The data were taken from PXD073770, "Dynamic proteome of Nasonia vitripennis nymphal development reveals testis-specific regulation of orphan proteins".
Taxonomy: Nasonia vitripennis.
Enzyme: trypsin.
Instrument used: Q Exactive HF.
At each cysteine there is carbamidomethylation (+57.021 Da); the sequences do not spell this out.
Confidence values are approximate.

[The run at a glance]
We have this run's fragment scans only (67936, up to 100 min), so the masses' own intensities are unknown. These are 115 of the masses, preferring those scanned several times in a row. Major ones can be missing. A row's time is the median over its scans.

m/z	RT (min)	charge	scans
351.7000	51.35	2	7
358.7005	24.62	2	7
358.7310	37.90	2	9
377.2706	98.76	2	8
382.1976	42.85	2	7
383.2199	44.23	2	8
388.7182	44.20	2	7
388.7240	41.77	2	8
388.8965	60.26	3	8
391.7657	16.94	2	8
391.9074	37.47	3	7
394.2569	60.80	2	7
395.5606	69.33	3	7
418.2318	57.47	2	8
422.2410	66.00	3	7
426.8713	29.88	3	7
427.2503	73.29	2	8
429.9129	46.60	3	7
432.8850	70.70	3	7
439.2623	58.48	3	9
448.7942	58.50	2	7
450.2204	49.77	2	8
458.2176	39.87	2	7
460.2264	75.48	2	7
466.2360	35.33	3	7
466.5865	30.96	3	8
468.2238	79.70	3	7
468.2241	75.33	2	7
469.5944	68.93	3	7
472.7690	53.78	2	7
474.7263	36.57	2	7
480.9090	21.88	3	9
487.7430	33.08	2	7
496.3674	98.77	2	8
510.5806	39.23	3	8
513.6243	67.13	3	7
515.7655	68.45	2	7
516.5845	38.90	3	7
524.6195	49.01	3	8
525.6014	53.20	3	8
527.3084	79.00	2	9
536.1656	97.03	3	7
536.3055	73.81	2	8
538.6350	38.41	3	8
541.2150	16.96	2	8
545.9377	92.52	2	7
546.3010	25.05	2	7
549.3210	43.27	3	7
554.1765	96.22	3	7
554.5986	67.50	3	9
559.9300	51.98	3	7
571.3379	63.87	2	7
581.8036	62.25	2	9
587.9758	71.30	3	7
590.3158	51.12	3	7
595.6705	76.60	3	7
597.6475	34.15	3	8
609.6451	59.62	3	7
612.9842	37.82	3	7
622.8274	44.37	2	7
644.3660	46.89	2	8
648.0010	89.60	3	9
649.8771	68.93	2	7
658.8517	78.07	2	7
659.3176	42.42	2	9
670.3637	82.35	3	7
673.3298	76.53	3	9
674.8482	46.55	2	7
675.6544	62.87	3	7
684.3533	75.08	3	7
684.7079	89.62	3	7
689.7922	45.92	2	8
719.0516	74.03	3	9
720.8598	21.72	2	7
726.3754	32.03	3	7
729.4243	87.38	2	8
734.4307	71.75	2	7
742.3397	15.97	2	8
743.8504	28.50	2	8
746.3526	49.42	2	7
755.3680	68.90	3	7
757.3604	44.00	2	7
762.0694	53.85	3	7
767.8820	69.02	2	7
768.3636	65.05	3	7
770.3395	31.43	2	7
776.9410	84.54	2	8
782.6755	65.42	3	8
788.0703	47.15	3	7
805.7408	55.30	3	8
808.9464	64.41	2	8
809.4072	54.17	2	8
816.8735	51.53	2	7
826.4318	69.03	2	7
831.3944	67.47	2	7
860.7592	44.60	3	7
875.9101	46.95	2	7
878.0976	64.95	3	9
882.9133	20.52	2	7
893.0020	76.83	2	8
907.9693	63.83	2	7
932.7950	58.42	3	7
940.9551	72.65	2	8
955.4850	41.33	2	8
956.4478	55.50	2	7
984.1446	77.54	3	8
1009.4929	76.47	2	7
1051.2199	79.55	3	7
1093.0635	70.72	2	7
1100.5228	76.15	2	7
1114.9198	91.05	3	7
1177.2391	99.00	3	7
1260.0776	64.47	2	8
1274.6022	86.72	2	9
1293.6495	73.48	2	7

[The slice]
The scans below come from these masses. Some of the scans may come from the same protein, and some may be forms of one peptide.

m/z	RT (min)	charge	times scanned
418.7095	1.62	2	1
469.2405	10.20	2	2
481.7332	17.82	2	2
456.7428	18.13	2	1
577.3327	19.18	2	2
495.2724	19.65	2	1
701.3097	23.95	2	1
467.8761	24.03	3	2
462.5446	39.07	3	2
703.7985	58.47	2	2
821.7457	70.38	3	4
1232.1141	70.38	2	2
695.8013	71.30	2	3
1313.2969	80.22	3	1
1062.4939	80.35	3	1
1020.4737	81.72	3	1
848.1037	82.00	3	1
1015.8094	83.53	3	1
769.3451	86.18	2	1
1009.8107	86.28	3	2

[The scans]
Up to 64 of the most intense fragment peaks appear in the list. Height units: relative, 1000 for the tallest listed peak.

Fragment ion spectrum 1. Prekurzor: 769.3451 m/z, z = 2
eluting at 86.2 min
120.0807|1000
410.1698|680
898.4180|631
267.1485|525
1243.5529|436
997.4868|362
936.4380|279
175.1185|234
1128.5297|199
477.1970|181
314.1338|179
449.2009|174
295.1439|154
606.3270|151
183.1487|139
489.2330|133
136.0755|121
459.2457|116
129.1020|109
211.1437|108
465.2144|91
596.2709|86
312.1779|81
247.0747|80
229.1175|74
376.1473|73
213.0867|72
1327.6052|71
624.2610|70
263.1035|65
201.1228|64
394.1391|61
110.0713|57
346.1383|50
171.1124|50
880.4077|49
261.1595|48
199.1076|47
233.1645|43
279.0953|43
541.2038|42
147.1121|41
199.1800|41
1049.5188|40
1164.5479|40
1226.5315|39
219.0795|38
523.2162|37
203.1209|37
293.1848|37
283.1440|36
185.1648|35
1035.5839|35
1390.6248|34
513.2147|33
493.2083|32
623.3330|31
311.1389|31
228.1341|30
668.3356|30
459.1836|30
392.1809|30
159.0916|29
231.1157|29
Peaks accounted for: imm(H) (110.07); imm(F) (120.08); imm(Y) (136.08); y1 (175.12); internal VE-CO (201.12); internal MV-CO (203.12); internal DM-CO (219.08); internal VE (229.12); internal MV (231.12); internal DM (247.07); internal FD (263.10); a2 (267.15); internal YF-CO (283.14); b2 (295.14); internal YF (311.14); y2 (312.18); internal VEY (392.18); internal FDM (394.14); b3 (410.17); y3 (459.25); internal FDMV (493.21); y6-H2O (880.41); y6 (898.42); y7 (997.49); y8 (1128.53); b9 (1226.53); y9 (1243.55); y10 (1390.62)
Candidates:
1. FFDMVEYFFHR: strong
Protein: glutamate dehydrogenase [NAD(P)(+)] (100123602, A0A7M7GH58)

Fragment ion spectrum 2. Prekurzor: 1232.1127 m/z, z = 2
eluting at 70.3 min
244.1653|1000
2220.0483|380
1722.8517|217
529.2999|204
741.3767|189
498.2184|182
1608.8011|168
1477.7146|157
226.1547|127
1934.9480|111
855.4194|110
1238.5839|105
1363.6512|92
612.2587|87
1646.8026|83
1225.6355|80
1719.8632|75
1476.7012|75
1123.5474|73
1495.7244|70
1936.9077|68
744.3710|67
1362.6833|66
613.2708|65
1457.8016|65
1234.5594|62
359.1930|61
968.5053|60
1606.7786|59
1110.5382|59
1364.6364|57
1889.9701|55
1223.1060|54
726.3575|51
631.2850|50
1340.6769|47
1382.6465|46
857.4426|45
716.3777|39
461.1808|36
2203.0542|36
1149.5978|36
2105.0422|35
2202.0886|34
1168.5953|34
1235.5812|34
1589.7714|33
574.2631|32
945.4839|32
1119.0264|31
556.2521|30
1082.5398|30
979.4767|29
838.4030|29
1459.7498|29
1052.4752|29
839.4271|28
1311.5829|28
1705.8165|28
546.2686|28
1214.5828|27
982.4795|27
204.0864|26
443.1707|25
Peaks accounted for: y2-H2O (226.15); y2 (244.17); y3 (359.19); b5-H2O (443.17); b5 (461.18); internal PDGID (498.22); y5 (529.30); a6 (546.27); b6-H2O (556.25); b6 (574.26); b7-H2O (613.27); b7 (631.29); a8 (716.38); b8-H2O (726.36); y7 (741.38); b8 (744.37); y8-NH3 (838.40); y8 (855.42); b9 (857.44); y18++ (945.48); y9 (968.51); b22++ (1110.54); b11 (1123.55); parent-H2O++ (1223.11); y12 (1225.64); b12 (1238.58); y13 (1340.68); b14-H2O (1364.64); b14 (1382.65); y14 (1477.71); b15 (1495.72); y15-NH3 (1589.77); y15 (1606.78); b16 (1608.80); b17-NH3 (1705.82); y16 (1719.86); b17 (1722.85); y18 (1889.97); b19 (1934.95); b21 (2105.04); b22-H2O (2202.09); b22-NH3 (2203.05); b22 (2220.05)
Candidates:
1. AGATCIGIIEHDGSIINPDGIDPK: very strong
Protein: glutamate dehydrogenase [NAD(P)(+)] (100123602, A0A7M7GH58)

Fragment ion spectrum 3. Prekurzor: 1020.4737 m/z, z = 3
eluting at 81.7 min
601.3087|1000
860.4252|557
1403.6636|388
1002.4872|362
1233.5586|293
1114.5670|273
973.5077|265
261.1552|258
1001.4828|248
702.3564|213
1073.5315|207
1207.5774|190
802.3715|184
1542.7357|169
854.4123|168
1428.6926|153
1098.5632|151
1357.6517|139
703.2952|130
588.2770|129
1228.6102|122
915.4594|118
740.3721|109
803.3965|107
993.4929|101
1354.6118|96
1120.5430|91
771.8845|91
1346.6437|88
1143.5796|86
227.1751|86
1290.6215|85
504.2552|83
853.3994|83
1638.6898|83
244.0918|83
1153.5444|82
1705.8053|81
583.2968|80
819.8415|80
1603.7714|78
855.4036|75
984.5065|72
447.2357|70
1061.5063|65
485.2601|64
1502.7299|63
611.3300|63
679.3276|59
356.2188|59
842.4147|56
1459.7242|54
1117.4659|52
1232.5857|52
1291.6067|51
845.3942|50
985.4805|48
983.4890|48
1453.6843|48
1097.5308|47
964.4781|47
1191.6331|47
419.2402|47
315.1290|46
Peaks accounted for: internal EN (244.09); y3 (261.16); internal NEA (315.13); y4 (447.24); y5 (504.26); y6 (601.31); b6 (611.33); b12++ (679.33); y7 (702.36); b7 (740.37); y8 (803.40); y9-H2O (842.41); b15++ (853.40); b8 (854.41); y9 (860.43); y10 (973.51); b9 (1001.48); b10-NH3 (1097.53); b10 (1114.57); y11 (1120.54); y12-CH4SO (1143.58); y12 (1207.58); b11 (1228.61); y13-CH4SO (1290.62); y13 (1354.61); b12 (1357.65); b13 (1428.69); y14-CH4SO (1453.68); b14 (1542.74); b15 (1705.81)
Candidates:
1. GVFHGLENFINEANYM[Oxidation]SM[Oxidation]IGTTPGWGGK: very strong
Protein: glutamate dehydrogenase [NAD(P)(+)] (100123602, A0A7M7GH58)

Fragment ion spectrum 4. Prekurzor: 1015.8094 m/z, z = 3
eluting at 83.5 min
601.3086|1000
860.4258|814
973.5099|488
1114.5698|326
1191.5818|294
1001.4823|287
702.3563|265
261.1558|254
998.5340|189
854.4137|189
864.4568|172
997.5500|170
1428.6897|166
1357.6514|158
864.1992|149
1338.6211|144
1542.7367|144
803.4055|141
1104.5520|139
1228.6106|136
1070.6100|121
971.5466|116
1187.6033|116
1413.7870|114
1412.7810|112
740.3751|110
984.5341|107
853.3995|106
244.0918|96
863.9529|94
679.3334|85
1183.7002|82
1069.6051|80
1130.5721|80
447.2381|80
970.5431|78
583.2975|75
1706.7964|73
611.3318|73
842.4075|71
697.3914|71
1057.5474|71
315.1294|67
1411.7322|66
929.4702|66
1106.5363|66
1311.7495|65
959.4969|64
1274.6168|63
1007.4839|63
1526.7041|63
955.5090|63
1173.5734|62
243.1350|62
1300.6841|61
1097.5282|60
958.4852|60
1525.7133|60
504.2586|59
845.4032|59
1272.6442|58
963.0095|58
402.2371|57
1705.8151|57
Peaks accounted for: internal LE (243.14); internal EN (244.09); y3 (261.16); internal NEA (315.13); y4 (447.24); y5 (504.26); y6 (601.31); b6 (611.33); b12++ (679.33); y7 (702.36); b7 (740.38); y8 (803.41); y9-H2O (842.41); b15++ (853.40); b8 (854.41); y9 (860.43); y10-H2O (955.51); y10 (973.51); b9 (1001.48); y11 (1104.55); b10 (1114.57); y12-H2O (1173.57); y12 (1191.58); b11 (1228.61); y13-CH4SO (1274.62); y13 (1338.62); b12 (1357.65); b13 (1428.69); b14-NH3 (1525.71); b14-NH3 13C (1526.70); b14 (1542.74); b15 (1705.82)
Candidates:
1. GVFHGLENFINEANYM[Oxidation]SMIGTTPGWGGK selected as M+2: very strong
Protein: glutamate dehydrogenase [NAD(P)(+)] (100123602, A0A7M7GH58)

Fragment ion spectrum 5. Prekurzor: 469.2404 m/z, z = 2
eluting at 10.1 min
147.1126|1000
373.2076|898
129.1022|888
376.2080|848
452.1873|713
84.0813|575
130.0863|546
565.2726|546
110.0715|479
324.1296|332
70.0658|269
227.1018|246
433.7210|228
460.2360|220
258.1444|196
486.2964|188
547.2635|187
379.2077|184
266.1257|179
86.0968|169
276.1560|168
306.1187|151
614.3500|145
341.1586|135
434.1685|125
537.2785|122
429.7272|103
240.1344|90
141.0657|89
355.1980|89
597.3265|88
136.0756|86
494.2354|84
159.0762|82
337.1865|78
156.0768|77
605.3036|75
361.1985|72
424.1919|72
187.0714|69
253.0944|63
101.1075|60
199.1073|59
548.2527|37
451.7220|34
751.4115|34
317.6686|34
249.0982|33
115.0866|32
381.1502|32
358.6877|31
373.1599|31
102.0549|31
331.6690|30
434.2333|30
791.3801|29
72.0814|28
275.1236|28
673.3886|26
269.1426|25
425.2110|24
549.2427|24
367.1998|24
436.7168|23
Peaks accounted for: imm(P) (70.07); imm(K-NH3) (84.08); imm(L/I) (86.10); imm(K) (101.11); imm(E) (102.05); imm(H) (110.07); y1-H2O (129.10); y1-NH3 (130.09); y1 (147.11); a2 (159.08); b2 (187.07); internal PE-CO (199.11); internal PE (227.10); internal DH (253.09); y2-H2O (258.14); internal HQ (266.13); y2 (276.16); b3-H2O (306.12); b3 (324.13); b6++ (331.67); y3-H2O (355.20); y6-H2O++ (367.20); y3 (373.21); y6++ (376.21); internal HQI (379.21); internal DHQ (381.15); a4 (424.19); y7-NH3++ (425.21); y7++ (433.72); b4 (452.19); parent-H2O++ (460.24); y4 (486.30); internal DHQI (494.24); a5 (537.28); b5-H2O (547.26); b5 (565.27); y5-NH3 (597.33); y5 (614.35); y6 (751.41)
Candidates:
1. ADHQIPEK: very strong
Protein: glutamate dehydrogenase [NAD(P)(+)] (100123602, A0A7M7GH58)

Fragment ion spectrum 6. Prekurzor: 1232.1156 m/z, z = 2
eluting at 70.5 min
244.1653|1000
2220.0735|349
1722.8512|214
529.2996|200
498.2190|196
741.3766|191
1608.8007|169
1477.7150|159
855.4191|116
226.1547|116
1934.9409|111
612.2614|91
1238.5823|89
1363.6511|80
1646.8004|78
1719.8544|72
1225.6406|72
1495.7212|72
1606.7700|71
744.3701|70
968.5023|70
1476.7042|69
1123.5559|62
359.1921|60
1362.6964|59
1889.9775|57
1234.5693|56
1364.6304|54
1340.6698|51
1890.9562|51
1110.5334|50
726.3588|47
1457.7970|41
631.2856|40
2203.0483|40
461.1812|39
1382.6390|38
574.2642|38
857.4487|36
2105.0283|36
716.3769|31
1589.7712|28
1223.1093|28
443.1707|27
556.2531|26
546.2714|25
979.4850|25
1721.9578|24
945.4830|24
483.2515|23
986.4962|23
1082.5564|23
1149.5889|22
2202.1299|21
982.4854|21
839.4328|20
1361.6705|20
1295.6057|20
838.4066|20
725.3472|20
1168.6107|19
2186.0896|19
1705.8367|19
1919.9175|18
Same precursor as scan 2 and at about the same time. Shared peaks include that scan's y8, y9, y12, y13, y14, y15, y16 and y18++.
Peaks accounted for: y2-H2O (226.15); y2 (244.17); y3 (359.19); b5-H2O (443.17); b5 (461.18); internal PDGID (498.22); y5 (529.30); a6 (546.27); b6-H2O (556.25); b6 (574.26); b7 (631.29); a8 (716.38); b8-H2O (726.36); y7 (741.38); b8 (744.37); y8 (855.42); b9 (857.45); y18++ (945.48); y9 (968.50); b10 (986.50); b22++ (1110.53); b11 (1123.56); y11 (1168.61); parent-H2O++ (1223.11); y12 (1225.64); b12 (1238.58); b13 (1295.61); y13 (1340.67); b14-H2O (1364.63); b14 (1382.64); y14 (1477.72); b15 (1495.72); y15 (1606.77); b16 (1608.80); y16 (1719.85); b17 (1722.85); b19 (1934.94); b21 (2105.03); b22-NH3 (2203.05); b22 (2220.07)
Candidates:
1. AGATCIGIIEHDGSIINPDGIDPK: very strong
Protein: glutamate dehydrogenase [NAD(P)(+)] (100123602, A0A7M7GH58)

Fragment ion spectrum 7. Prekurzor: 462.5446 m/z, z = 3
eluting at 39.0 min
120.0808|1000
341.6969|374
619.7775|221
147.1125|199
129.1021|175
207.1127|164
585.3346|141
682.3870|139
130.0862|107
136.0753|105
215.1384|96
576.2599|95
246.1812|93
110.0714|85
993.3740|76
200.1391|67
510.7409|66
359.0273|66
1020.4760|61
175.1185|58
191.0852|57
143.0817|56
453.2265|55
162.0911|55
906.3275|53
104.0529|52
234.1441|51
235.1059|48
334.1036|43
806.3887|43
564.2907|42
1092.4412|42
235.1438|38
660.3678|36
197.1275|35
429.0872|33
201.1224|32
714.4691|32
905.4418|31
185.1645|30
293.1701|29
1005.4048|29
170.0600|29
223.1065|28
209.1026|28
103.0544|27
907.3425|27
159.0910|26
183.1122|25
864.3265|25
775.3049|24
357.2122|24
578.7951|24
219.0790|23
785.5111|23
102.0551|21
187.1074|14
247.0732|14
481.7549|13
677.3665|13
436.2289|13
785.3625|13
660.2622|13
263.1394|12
Peaks accounted for: imm(E) (102.06); imm(M) (104.05); imm(F) (120.08); y1-H2O (129.10); y1-NH3 (130.09); y1 (147.11); internal SM-CO (191.09); a2 (207.11); internal SM (219.08); b2 (235.11); y2 (246.18); internal MD (247.07); internal SMD (334.10); y3-H2O (357.21); y7++ (453.23); y8++ (510.74); y9++ (576.26); y10++ (619.78); y6 (806.39); y7 (905.44); b8-H2O (993.37); y8 (1020.48)
Candidates:
1. FSMDVCRDEVK: very strong
Protein: glutamate dehydrogenase [NAD(P)(+)] (100123602, A0A7M7GH58)

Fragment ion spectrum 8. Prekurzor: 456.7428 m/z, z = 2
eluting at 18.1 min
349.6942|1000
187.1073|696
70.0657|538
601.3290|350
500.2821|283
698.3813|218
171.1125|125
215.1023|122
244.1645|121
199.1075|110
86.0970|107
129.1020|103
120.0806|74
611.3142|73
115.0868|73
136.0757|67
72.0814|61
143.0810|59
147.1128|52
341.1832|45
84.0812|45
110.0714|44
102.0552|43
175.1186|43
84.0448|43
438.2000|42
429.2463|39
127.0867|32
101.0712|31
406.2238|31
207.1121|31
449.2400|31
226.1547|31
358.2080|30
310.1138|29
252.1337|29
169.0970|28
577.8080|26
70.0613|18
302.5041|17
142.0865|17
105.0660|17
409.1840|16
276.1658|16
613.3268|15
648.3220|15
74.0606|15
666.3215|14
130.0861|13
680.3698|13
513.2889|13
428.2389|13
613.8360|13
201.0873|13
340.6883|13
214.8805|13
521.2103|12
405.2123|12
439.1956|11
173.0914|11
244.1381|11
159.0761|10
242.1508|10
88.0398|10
Peaks accounted for: imm(P) (70.07); imm(V) (72.08); imm(T) (74.06); imm(K-NH3) (84.08); a1 (88.04); internal AA-CO (115.09); y1-H2O (129.10); y1-NH3 (130.09); internal AA (143.08); y1 (147.11); internal PT-CO (171.11); internal TA (173.09); a2 (187.11); internal PT (199.11); b2 (215.10); y2-H2O (226.15); y2 (244.16); y7-H2O++ (340.69); y3-NH3 (341.18); y7++ (349.69); y3 (358.21); y4 (429.25); y5 (500.28); y6 (601.33); y7-H2O (680.37); y7 (698.38)
Candidates:
1. DVPTAANPK: very strong
Protein: glutamate dehydrogenase [NAD(P)(+)] (100123602, A0A7M7GH58)

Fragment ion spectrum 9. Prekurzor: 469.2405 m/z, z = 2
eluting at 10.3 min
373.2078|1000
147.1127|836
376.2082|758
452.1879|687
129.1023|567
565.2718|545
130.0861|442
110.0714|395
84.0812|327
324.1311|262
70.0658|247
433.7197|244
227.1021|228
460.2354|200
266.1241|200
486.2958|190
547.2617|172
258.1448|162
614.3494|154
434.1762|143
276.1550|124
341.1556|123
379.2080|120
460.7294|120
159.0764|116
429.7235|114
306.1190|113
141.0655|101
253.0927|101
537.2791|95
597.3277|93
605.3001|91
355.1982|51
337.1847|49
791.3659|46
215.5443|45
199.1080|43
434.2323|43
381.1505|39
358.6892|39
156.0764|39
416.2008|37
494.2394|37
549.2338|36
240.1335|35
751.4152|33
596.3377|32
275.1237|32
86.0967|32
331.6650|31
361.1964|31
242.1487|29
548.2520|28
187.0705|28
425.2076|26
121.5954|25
The same precursor as scan 5 and at about the same time. Recurring here: scan 5's y1, y2, y3, y4, y5, y6, y6++ and y7++.
Peaks accounted for: imm(P) (70.07); imm(K-NH3) (84.08); imm(L/I) (86.10); imm(H) (110.07); y1-H2O (129.10); y1-NH3 (130.09); y1 (147.11); a2 (159.08); b2 (187.07); internal PE-CO (199.11); internal PE (227.10); internal QI (242.15); internal DH (253.09); y2-H2O (258.14); internal HQ (266.12); y2 (276.16); b3-H2O (306.12); b3 (324.13); b6++ (331.67); y3-H2O (355.20); y3 (373.21); y6++ (376.21); internal HQI (379.21); internal DHQ (381.15); y7-NH3++ (425.21); y7++ (433.72); b4-H2O (434.18); b4 (452.19); parent-H2O++ (460.24); parent-NH3++ (460.73); y4 (486.30); a5 (537.28); b5-H2O (547.26); b5 (565.27); y5-H2O (596.34); y5-NH3 (597.33); y5 (614.35); y6 (751.42); b7 (791.37)
Candidates:
1. ADHQIPEK: very strong
Protein: glutamate dehydrogenase [NAD(P)(+)] (100123602, A0A7M7GH58)

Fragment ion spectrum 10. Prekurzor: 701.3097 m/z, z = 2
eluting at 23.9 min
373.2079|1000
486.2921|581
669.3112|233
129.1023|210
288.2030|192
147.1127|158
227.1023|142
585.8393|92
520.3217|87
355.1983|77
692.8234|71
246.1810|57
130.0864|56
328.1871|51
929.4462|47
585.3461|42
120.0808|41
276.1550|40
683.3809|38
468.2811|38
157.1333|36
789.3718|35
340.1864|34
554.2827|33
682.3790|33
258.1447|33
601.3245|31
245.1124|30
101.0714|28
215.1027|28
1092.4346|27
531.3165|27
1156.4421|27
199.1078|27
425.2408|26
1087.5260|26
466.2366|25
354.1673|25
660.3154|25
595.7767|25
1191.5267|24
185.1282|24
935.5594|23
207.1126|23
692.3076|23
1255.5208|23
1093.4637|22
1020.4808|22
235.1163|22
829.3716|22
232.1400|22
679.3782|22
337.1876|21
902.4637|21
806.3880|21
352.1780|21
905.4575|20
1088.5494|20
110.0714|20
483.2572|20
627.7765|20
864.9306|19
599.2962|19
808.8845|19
Compared with scan 7, the neutral mass is about 15.99 Da heavier. Shared peaks include that scan's y1, y2, y6, y7 and y8. Shifted by that mass, divided by the ion's charge: that scan's y10++ to 627.78.
Peaks accounted for: imm(F) (120.08); y1-H2O (129.10); y1-NH3 (130.09); y1 (147.11); a2 (207.11); y2 (246.18); y10-CH4SO++ (595.78); y10++ (627.78); parent-CH4SO++ (669.31); parent-H2O++ (692.31); y6 (806.39); y7 (905.46); y8 (1020.48); b9 (1156.44); b10 (1255.52)
Candidates:
1. FSM[Oxidation]DVCRDEVK: strong
Protein: glutamate dehydrogenase [NAD(P)(+)] (100123602, A0A7M7GH58)

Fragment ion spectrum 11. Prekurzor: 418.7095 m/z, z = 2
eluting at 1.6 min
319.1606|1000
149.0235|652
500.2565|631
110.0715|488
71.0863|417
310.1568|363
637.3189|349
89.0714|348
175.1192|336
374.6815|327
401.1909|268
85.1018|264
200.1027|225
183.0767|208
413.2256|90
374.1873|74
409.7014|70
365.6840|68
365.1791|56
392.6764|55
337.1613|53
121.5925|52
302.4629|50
Peaks accounted for: imm(H) (110.07); y1 (175.12); b2-NH3 (183.08); b2 (200.10); y5-H2O++ (310.16); y5++ (319.16); b3 (337.16); y6-H2O++ (374.19); y6-NH3++ (374.68); parent-H2O++ (409.70); y3 (413.23); y4 (500.26); y5 (637.32)
Candidates:
1. AQHSTHR: very strong
Protein: glutamate dehydrogenase [NAD(P)(+)] (100123602, A0A7M7GH58)

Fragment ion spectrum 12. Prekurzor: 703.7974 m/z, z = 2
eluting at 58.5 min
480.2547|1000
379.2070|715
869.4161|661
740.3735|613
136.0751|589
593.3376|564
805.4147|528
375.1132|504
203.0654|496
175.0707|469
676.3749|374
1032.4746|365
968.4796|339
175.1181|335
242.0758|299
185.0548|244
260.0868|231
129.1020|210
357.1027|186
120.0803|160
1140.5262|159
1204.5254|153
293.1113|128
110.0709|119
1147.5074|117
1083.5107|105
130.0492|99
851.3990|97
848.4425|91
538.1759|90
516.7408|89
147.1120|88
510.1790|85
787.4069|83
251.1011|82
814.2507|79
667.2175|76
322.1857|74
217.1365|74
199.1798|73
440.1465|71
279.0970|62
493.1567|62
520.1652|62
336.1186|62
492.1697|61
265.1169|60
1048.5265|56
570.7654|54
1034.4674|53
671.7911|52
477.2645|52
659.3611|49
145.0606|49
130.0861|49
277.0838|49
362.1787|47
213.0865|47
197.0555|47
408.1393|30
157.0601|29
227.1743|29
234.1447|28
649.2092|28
Peaks accounted for: imm(F) (120.08); imm(Y) (136.08); internal SG (145.06); a2 (175.07); y1 (175.12); b2-H2O (185.05); b2 (203.07); b3-H2O (242.08); internal DY-CO (251.10); b3 (260.09); internal YE-CO (265.12); internal EM[Oxidation] (277.08); internal DY (279.10); internal YE (293.11); y2 (322.19); internal GDY (336.12); b4-H2O (357.10); y3-NH3 (362.18); b4 (375.11); y3 (379.21); internal DYE (408.14); internal YEM[Oxidation] (440.15); y4 (480.25); a5 (510.18); y8++ (516.74); b5-H2O (520.17); b5 (538.18); y5 (593.34); b6-H2O (649.21); b6 (667.22); y6-CH4SO (676.37); y6 (740.37); y7-CH4SO (805.41); b7 (814.25); y7-H2O (851.40); y7 (869.42); y8-CH4SO (968.48); y8 (1032.47); y9-CH4SO (1083.51); y10-CH4SO (1140.53); y9 (1147.51); y10 (1204.53)
Candidates:
1. DSGDYEM[Oxidation]ITGFR: very strong
Protein: glutamate dehydrogenase [NAD(P)(+)] (100123602, A0A7M7GH58)

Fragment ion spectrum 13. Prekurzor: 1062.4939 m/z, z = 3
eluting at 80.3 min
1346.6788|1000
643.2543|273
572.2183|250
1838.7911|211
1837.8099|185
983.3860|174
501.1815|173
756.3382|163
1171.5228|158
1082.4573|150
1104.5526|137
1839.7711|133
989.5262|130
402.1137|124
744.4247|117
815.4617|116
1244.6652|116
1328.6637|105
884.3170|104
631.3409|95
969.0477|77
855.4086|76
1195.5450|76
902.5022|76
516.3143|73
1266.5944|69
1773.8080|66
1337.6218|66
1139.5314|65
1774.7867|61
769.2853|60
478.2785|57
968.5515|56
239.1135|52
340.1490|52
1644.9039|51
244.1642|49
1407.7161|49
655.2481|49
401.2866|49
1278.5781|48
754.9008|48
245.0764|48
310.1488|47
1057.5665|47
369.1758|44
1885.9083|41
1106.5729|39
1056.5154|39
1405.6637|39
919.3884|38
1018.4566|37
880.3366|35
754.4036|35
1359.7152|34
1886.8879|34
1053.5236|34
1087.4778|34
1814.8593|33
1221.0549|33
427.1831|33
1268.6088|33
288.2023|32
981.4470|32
Peaks accounted for: y17++ (981.45); y19++ (1087.48); y21-CH4SO++ (1139.53); y21++ (1171.52); y22++ (1221.05); y11-CH4SO (1266.59); y23++ (1278.58); y15 (1773.81)
Candidates:
1. GFIGPGVDVPAPDMGTGEREM[Oxidation]SWIADTYAK selected as M+2: weak
2. GFIGPGVDVPAPDMGTGEREMSW[Oxidation]IADTYAK selected as M+2: very weak
3. GFIGPGVDVPAPDM[Oxidation]GTGEREMSWIADTYAK selected as M+2: very weak
The fragments leave the site open.
Protein: glutamate dehydrogenase [NAD(P)(+)] (100123602, A0A7M7GH58), if the peptide is right

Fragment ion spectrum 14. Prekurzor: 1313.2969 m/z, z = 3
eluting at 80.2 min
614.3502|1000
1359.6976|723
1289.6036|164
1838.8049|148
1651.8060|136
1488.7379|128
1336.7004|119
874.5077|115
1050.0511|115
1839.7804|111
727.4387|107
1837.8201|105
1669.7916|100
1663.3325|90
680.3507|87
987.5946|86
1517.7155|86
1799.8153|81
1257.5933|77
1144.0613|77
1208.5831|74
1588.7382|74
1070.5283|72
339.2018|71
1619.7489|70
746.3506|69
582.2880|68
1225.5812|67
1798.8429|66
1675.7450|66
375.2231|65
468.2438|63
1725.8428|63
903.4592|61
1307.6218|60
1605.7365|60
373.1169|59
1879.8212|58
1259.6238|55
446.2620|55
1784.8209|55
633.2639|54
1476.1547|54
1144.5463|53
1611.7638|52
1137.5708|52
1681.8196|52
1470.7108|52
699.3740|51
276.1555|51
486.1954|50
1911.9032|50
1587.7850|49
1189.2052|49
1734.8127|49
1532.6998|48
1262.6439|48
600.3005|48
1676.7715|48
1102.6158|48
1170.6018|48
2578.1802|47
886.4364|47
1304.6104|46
Peaks accounted for: y2 (276.16); internal PAAV (339.20); internal PCD (373.12); y3 (375.22); y4 (446.26); internal PAAVE (468.24); b6-H2O (582.29); b6 (600.30); y6 (614.35); y12++ (680.35); b7 (699.37); y7 (727.44); internal PCDIFI (746.35); y8 (874.51); b9-NH3 (886.44); b9 (903.46); y9 (987.59); y10 (1102.62); b11 (1137.57); y11 (1262.64); b23++ (1289.60); b13 (1336.70); y12 (1359.70); y13-H2O (1470.71); y13 (1488.74); y26++ (1517.72); b28++ (1605.74); y28++ (1619.75); y14 (1651.81); b16 (1725.84); y15 (1798.84); b18 (1911.90); b23 (2578.18)
Candidates:
1. LDNGSIVGFPHAKPYEGENLM[Oxidation]YEPCDIFIPAAVEK selected as M+1: strong
Protein: glutamate dehydrogenase [NAD(P)(+)] (100123602, A0A7M7GH58)

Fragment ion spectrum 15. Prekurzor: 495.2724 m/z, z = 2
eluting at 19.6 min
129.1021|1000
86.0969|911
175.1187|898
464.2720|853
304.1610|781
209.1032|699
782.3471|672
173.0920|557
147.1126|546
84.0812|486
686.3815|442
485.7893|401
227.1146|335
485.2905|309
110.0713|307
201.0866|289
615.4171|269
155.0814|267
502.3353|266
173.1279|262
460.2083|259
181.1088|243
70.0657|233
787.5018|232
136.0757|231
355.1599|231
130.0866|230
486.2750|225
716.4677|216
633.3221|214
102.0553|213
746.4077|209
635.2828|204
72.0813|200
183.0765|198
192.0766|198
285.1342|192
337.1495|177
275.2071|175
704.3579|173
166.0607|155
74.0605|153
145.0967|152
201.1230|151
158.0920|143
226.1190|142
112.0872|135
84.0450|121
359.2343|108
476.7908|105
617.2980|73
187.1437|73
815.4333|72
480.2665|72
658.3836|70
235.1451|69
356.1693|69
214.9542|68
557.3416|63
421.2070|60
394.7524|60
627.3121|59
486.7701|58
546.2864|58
Peaks accounted for: imm(E-H2O) (84.05); imm(L/I) (86.10); imm(E) (102.06); imm(R-NH3) (112.09); y1-NH3 (158.09); y1 (175.12); b2-NH3 (227.11); y2 (304.16); parent-H2O++ (486.28); y4 (546.29); b5 (557.34); y5 (633.32); a6 (658.38); b6 (686.38); y6 (746.41); b7 (815.43)
Candidates:
1. SRLSIEER: very strong
Protein: glutamate dehydrogenase [NAD(P)(+)] (100123602, A0A7M7GH58)
Looks chimeric with: EAATLNLKK/2 at m/z 494.30, with y1 (147.11); b2 (201.09); y2 (275.21); y4 (502.34); y5 (615.42); y6 (716.47); y7 (787.50)

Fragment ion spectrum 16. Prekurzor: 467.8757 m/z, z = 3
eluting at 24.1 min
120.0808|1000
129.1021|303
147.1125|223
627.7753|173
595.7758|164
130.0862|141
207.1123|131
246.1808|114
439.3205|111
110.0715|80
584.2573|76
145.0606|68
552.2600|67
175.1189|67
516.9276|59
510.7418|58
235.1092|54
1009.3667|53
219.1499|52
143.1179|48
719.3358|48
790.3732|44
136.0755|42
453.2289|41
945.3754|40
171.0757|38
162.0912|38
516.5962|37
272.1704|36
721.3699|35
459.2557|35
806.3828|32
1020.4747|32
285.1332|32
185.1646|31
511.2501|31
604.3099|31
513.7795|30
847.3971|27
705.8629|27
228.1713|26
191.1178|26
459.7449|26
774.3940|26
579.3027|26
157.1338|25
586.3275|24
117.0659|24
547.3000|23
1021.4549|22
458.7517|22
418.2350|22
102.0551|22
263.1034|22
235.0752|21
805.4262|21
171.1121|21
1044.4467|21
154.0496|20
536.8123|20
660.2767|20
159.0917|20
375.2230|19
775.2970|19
Same neutral mass as scan 10, in a different charge state and at about the same time. Recurring here: scan 10's y1, y2, y6, y8 and y10++.
Peaks accounted for: imm(E) (102.06); imm(F) (120.08); y1-H2O (129.10); y1-NH3 (130.09); y1 (147.11); a2 (207.11); y2-H2O (228.17); internal SM[Oxidation] (235.08); b2 (235.11); y2 (246.18); y3 (375.22); y7++ (453.23); y8++ (510.74); y9-CH4SO++ (552.26); y9++ (584.26); y10-CH4SO++ (595.78); y10++ (627.78); y6 (806.38); y8 (1020.47)
Candidates:
1. FSM[Oxidation]DVCRDEVK: very strong
Protein: glutamate dehydrogenase [NAD(P)(+)] (100123602, A0A7M7GH58)
Looks chimeric with: SGADWEAAK/2 at m/z 467.72, with b2 (145.06); y5 (604.31); y6 (719.34); y7 (790.37); y8 (847.40)

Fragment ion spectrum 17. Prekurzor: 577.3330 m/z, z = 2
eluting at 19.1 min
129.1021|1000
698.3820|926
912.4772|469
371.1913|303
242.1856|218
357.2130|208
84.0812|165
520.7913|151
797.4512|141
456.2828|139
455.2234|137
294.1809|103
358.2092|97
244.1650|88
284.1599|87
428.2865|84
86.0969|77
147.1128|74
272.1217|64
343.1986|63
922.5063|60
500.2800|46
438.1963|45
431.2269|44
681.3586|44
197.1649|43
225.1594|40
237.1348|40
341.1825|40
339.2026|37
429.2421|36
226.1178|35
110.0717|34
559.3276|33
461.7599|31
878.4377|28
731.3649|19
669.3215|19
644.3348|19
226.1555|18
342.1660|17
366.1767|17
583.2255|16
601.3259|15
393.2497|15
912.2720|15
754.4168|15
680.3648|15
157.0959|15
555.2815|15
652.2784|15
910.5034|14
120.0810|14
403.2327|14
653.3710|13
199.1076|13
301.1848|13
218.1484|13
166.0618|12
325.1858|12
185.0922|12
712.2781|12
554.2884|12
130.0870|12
Against scan 8, this peptide measures about 241.18 Da heavier. The peaks in common include scan 8's y1, y2, y3, y4, y5, y6 and y7. Shifted by that mass: scan 8's b2 to 456.28 (b4 here).
Peaks accounted for: imm(K-NH3) (84.08); imm(L/I) (86.10); y1-H2O (129.10); y1-NH3 (130.09); y1 (147.11); internal PT (199.11); b2-NH3 (225.16); y2-H2O (226.16); b2 (242.19); y2 (244.17); b3-H2O (339.20); y3-NH3 (341.18); internal KDV (343.20); b3 (357.21); y3 (358.21); a4 (428.29); y4 (429.24); internal PTAAN (455.22); b4 (456.28); y5 (500.28); y10++ (520.79); y6 (601.33); y7-H2O (680.36); y7-NH3 (681.36); y7 (698.38); y8 (797.45); b9 (910.50); y9 (912.48)
Candidates:
1. LKDVPTAANPK: very strong
Protein: glutamate dehydrogenase [NAD(P)(+)] (100123602, A0A7M7GH58)
Looks chimeric with: VHEGCVEPATHNALAK/3 at m/z 578.29, with y2 (218.15); b2 (237.13); b3 (366.18); b5 (583.23); y6 (653.37); y7 (754.42); y9 (922.51)

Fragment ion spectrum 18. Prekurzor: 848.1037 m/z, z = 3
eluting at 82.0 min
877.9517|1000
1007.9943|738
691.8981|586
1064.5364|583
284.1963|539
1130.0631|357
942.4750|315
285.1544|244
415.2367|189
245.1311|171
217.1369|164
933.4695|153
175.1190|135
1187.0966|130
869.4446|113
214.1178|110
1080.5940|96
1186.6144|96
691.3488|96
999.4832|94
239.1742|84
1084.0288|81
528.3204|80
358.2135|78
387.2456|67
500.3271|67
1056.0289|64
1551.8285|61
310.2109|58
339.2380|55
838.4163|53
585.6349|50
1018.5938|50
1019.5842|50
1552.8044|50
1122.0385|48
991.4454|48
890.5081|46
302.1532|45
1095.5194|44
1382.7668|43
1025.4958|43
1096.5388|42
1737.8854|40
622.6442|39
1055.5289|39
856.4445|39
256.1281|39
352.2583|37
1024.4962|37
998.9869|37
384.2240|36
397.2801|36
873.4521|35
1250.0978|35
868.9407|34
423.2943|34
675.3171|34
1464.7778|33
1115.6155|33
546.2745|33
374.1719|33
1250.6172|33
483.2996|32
Peaks accounted for: y1 (175.12); internal LM-CO (217.14); internal LM (245.13); b3 (284.20); internal ILM (358.21); internal LME (374.17); b4 (415.24); a5 (500.33); b5 (528.32); y11++ (691.90); y14-H2O++ (868.94); y14-NH3++ (869.44); y14++ (877.95); y15-H2O++ (933.47); y15++ (942.48); y16-H2O++ (998.99); y16-NH3++ (999.48); y16++ (1007.99); y17-H2O++ (1055.53); y17-NH3++ (1056.03); y17++ (1064.54); y9-NH3 (1115.62); y18++ (1130.06); y14-NH3 (1737.89)
Candidates:
1. GILMLMEPCDHILETTFPLRR: strong
Protein: glutamate dehydrogenase [NAD(P)(+)] (100123602, A0A7M7GH58)

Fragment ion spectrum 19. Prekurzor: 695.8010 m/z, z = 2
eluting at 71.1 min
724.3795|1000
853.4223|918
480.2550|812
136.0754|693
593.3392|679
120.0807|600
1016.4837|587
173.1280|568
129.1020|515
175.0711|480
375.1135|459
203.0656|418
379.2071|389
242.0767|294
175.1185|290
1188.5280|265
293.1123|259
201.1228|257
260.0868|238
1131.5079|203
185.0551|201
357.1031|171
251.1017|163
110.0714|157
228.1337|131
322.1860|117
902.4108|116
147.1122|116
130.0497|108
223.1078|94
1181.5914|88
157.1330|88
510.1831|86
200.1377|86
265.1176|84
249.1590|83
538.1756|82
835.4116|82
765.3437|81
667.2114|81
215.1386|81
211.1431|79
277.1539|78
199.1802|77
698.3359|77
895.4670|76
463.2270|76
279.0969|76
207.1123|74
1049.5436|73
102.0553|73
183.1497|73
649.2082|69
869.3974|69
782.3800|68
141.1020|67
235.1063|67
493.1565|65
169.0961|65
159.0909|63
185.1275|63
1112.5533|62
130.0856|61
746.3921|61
Compared with scan 12, this peptide measures about 15.99 Da lighter. Recurring here: scan 12's b3, b4, b5, y1, y2, y3, y4 and y5. Shifted by that mass: that scan's y6 to 724.38, y7 to 853.42, y8 to 1016.48, y9 to 1131.51, y10 to 1188.53.
Peaks accounted for: imm(E) (102.06); imm(F) (120.08); imm(Y) (136.08); a2 (175.07); y1 (175.12); b2-H2O (185.06); b2 (203.07); internal IT (215.14); b3-H2O (242.08); internal DY-CO (251.10); b3 (260.09); internal YE-CO (265.12); internal DY (279.10); internal YE (293.11); y2 (322.19); b4-H2O (357.10); b4 (375.11); y3 (379.21); y4-NH3 (463.23); y4 (480.26); a5 (510.18); b5 (538.18); y5 (593.34); b6-H2O (649.21); y6 (724.38); y7-H2O (835.41); y7 (853.42); y8 (1016.48); y9 (1131.51); y10 (1188.53)
Candidates:
1. DSGDYEMITGFR: very strong
Protein: glutamate dehydrogenase [NAD(P)(+)] (100123602, A0A7M7GH58)

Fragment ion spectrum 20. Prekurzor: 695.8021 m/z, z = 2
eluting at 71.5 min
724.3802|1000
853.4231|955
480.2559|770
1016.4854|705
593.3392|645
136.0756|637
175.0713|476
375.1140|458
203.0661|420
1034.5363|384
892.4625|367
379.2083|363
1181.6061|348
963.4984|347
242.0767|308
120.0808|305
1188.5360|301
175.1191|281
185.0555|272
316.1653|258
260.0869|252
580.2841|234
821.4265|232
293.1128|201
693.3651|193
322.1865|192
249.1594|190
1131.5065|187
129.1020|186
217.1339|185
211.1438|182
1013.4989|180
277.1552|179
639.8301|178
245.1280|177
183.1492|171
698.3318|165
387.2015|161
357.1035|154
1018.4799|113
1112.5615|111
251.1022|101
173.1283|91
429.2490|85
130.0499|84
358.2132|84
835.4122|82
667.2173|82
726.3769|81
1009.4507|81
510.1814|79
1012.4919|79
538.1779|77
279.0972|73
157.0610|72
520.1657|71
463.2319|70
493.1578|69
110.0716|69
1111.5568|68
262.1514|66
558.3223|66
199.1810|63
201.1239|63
Same precursor as scan 19 and at about the same time. Shared peaks include that scan's y3, y4, y5, y6, y7, y8, y9 and y10.
Peaks accounted for: imm(F) (120.08); imm(Y) (136.08); a2 (175.07); y1 (175.12); b2-H2O (185.06); b2 (203.07); b3-H2O (242.08); internal DY-CO (251.10); b3 (260.09); internal DY (279.10); internal YE (293.11); y2 (322.19); b4-H2O (357.10); b4 (375.11); y3 (379.21); y4-NH3 (463.23); y4 (480.26); a5 (510.18); b5-H2O (520.17); b5 (538.18); y5 (593.34); b6 (667.22); y6 (724.38); y7-H2O (835.41); y7 (853.42); y8 (1016.49); y9 (1131.51); y10 (1188.54)
Candidates:
1. DSGDYEMITGFR: very strong
Protein: glutamate dehydrogenase [NAD(P)(+)] (100123602, A0A7M7GH58)
Looks chimeric with: LPFAAAQIGNSFR/2 at m/z 696.37, with b2 (211.14); b3 (358.21); b4 (429.25); y5 (580.28); y6 (693.37); y7 (821.43); y8 (892.46); y9 (963.50); y10 (1034.54); y11 (1181.61)

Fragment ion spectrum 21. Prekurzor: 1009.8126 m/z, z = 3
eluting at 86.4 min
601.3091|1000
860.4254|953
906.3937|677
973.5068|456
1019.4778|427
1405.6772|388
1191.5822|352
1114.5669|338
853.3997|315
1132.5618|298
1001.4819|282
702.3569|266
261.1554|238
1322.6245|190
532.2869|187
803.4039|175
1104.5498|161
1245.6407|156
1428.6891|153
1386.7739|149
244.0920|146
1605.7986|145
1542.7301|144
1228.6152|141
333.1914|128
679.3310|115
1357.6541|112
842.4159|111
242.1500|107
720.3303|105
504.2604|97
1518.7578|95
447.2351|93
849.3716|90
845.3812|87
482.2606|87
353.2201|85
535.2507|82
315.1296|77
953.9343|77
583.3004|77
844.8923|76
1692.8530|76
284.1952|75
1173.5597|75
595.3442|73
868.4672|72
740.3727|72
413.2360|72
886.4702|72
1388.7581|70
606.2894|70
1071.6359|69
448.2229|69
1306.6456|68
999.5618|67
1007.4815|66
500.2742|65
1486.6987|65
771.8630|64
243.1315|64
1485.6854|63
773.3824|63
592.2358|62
Against scan 3, this peptide measures about 31.98 Da lighter. Shared peaks include that scan's y3, y4, y5, y6, y7, y8, y9 and y10. Moved by the same mass: scan 3's y13 to 1322.62.
Peaks accounted for: internal LE (243.13); internal EN (244.09); y3 (261.16); internal NEA (315.13); y4 (447.24); y5 (504.26); y6 (601.31); b11-NH3++ (606.29); b12++ (679.33); y7 (702.36); b7 (740.37); b14++ (771.86); y8 (803.40); y9-H2O (842.42); b15-NH3++ (844.89); b15++ (853.40); y9 (860.43); y10 (973.51); b9 (1001.48); y11 (1104.55); b10 (1114.57); y12 (1191.58); b11 (1228.62); y13 (1322.62); b12 (1357.65); b13 (1428.69); y14 (1485.69); y14 13C (1486.70); b14 (1542.73)
Candidates:
1. GVFHGLENFINEANYMSMIGTTPGWGGK: very strong
Protein: glutamate dehydrogenase [NAD(P)(+)] (100123602, A0A7M7GH58)

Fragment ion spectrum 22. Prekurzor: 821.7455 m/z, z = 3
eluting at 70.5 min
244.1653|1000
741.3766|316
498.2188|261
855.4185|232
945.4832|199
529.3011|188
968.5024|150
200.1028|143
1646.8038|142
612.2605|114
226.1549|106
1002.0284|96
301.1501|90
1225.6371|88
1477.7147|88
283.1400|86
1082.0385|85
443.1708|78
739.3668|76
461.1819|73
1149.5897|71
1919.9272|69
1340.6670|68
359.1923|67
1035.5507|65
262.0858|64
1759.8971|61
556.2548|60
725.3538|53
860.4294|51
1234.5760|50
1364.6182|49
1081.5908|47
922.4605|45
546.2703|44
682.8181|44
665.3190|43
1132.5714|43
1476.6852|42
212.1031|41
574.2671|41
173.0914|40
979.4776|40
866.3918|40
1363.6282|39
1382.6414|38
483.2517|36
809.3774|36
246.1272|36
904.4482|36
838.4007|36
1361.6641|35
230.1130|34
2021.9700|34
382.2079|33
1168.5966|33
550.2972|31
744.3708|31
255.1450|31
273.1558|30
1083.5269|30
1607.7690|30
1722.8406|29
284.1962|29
Same neutral mass as scan 6, in a different charge state and at about the same time. Shared peaks include scan 6's y5, y7, y8, y9, y12, y13, y14 and y18++.
Peaks accounted for: internal AT (173.09); b3 (200.10); internal NP (212.10); y2-H2O (226.15); internal GAT (230.11); y2 (244.17); internal TC (262.09); a4 (273.16); b4-H2O (283.14); internal IGI (284.20); b4 (301.15); y3 (359.19); b5-H2O (443.17); b5 (461.18); internal PDGID (498.22); y5 (529.30); a6 (546.27); b6-H2O (556.25); b6 (574.27); b14-H2O++ (682.82); y14++ (739.37); y7 (741.38); b8 (744.37); y8-NH3 (838.40); y8 (855.42); y16++ (860.43); y18++ (945.48); y9 (968.50); y19++ (1002.03); y10 (1081.59); y20++ (1082.04); y21++ (1132.57); y12 (1225.64); y13 (1340.67); b14-H2O (1364.62); b14 (1382.64); y14 (1477.71); b17 (1722.84)
Candidates:
1. AGATCIGIIEHDGSIINPDGIDPK: very strong
Protein: glutamate dehydrogenase [NAD(P)(+)] (100123602, A0A7M7GH58)

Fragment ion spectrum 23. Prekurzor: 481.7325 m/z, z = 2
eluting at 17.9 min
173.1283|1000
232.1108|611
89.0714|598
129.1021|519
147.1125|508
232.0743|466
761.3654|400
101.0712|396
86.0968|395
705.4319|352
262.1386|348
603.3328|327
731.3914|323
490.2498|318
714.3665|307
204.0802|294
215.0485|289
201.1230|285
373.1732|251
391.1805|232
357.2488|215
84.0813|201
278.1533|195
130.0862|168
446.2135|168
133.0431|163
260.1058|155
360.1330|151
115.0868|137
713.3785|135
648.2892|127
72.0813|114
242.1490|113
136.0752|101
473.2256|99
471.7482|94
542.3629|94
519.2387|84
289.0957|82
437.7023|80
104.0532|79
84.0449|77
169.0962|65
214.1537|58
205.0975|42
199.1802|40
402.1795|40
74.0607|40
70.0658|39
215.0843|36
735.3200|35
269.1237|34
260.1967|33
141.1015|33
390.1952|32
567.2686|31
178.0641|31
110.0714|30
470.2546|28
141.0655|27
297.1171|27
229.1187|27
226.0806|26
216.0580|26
Peaks accounted for: imm(V) (72.08); imm(E-H2O) (84.04); imm(K-NH3) (84.08); imm(L/I) (86.10); imm(Q) (101.07); y1-H2O (129.10); y1-NH3 (130.09); imm(C(cam)) (133.04); y1 (147.11); a2 (204.08); b2 (232.07); y2 (262.14); b3 (360.13); y3-H2O (373.17); y3 (391.18); internal CQI (402.18); y7-NH3++ (437.70); y7++ (446.21); y4 (490.25); y5 (603.33); y6-H2O (713.38); y6-NH3 (714.37); y6 (731.39)
Candidates:
1. ACQIVEDK: very strong
Protein: glutamate dehydrogenase [NAD(P)(+)] (100123602, A0A7M7GH58)

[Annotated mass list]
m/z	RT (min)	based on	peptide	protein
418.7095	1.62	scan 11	AQHSTHR	glutamate dehydrogenase [NAD(P)(+)] (A0A7M7GH58)
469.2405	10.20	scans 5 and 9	ADHQIPEK	glutamate dehydrogenase [NAD(P)(+)] (A0A7M7GH58)
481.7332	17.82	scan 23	ACQIVEDK	glutamate dehydrogenase [NAD(P)(+)] (A0A7M7GH58)
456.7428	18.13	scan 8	DVPTAANPK	glutamate dehydrogenase [NAD(P)(+)] (A0A7M7GH58)
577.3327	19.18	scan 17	LKDVPTAANPK	glutamate dehydrogenase [NAD(P)(+)] (A0A7M7GH58)
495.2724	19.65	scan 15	SRLSIEER	glutamate dehydrogenase [NAD(P)(+)] (A0A7M7GH58)
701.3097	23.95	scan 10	FSM[Oxidation]DVCRDEVK	glutamate dehydrogenase [NAD(P)(+)] (A0A7M7GH58)
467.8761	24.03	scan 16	FSM[Oxidation]DVCRDEVK	glutamate dehydrogenase [NAD(P)(+)] (A0A7M7GH58)
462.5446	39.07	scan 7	FSMDVCRDEVK	glutamate dehydrogenase [NAD(P)(+)] (A0A7M7GH58)
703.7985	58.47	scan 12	DSGDYEM[Oxidation]ITGFR	glutamate dehydrogenase [NAD(P)(+)] (A0A7M7GH58)
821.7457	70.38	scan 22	AGATCIGIIEHDGSIINPDGIDPK	glutamate dehydrogenase [NAD(P)(+)] (A0A7M7GH58)
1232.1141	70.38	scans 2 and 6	AGATCIGIIEHDGSIINPDGIDPK	glutamate dehydrogenase [NAD(P)(+)] (A0A7M7GH58)
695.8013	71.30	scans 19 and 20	DSGDYEMITGFR	glutamate dehydrogenase [NAD(P)(+)] (A0A7M7GH58)
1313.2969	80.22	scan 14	LDNGSIVGFPHAKPYEGENLM[Oxidation]YEPCDIFIPAAVEK selected as M+1	glutamate dehydrogenase [NAD(P)(+)] (A0A7M7GH58)
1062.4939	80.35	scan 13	GFIGPGVDVPAPDMGTGEREM[Oxidation]SWIADTYAK selected as M+2 (only a guess)	glutamate dehydrogenase [NAD(P)(+)] (A0A7M7GH58), if the peptide is right
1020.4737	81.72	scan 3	GVFHGLENFINEANYM[Oxidation]SM[Oxidation]IGTTPGWGGK	glutamate dehydrogenase [NAD(P)(+)] (A0A7M7GH58)
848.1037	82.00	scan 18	GILMLMEPCDHILETTFPLRR	glutamate dehydrogenase [NAD(P)(+)] (A0A7M7GH58)
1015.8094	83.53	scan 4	GVFHGLENFINEANYM[Oxidation]SMIGTTPGWGGK selected as M+2	glutamate dehydrogenase [NAD(P)(+)] (A0A7M7GH58)
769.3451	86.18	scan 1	FFDMVEYFFHR	glutamate dehydrogenase [NAD(P)(+)] (A0A7M7GH58)
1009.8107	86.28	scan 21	GVFHGLENFINEANYMSMIGTTPGWGGK	glutamate dehydrogenase [NAD(P)(+)] (A0A7M7GH58)

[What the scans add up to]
- Scans 1, 2, 3, 4, 5, 6, 7, 8, 9, 10, 11, 12, 14, 15, 16, 17, 18, 19, 20, 21, 22 and 23: 13 peptides of glutamate dehydrogenase [NAD(P)(+)] (100123602, A0A7M7GH58). These scans cover residues 35-72, 81-88, 94-133, 142-152, 265-292, 313-336 and 343-377 of its 548 residues. Scan 13 may belong here too.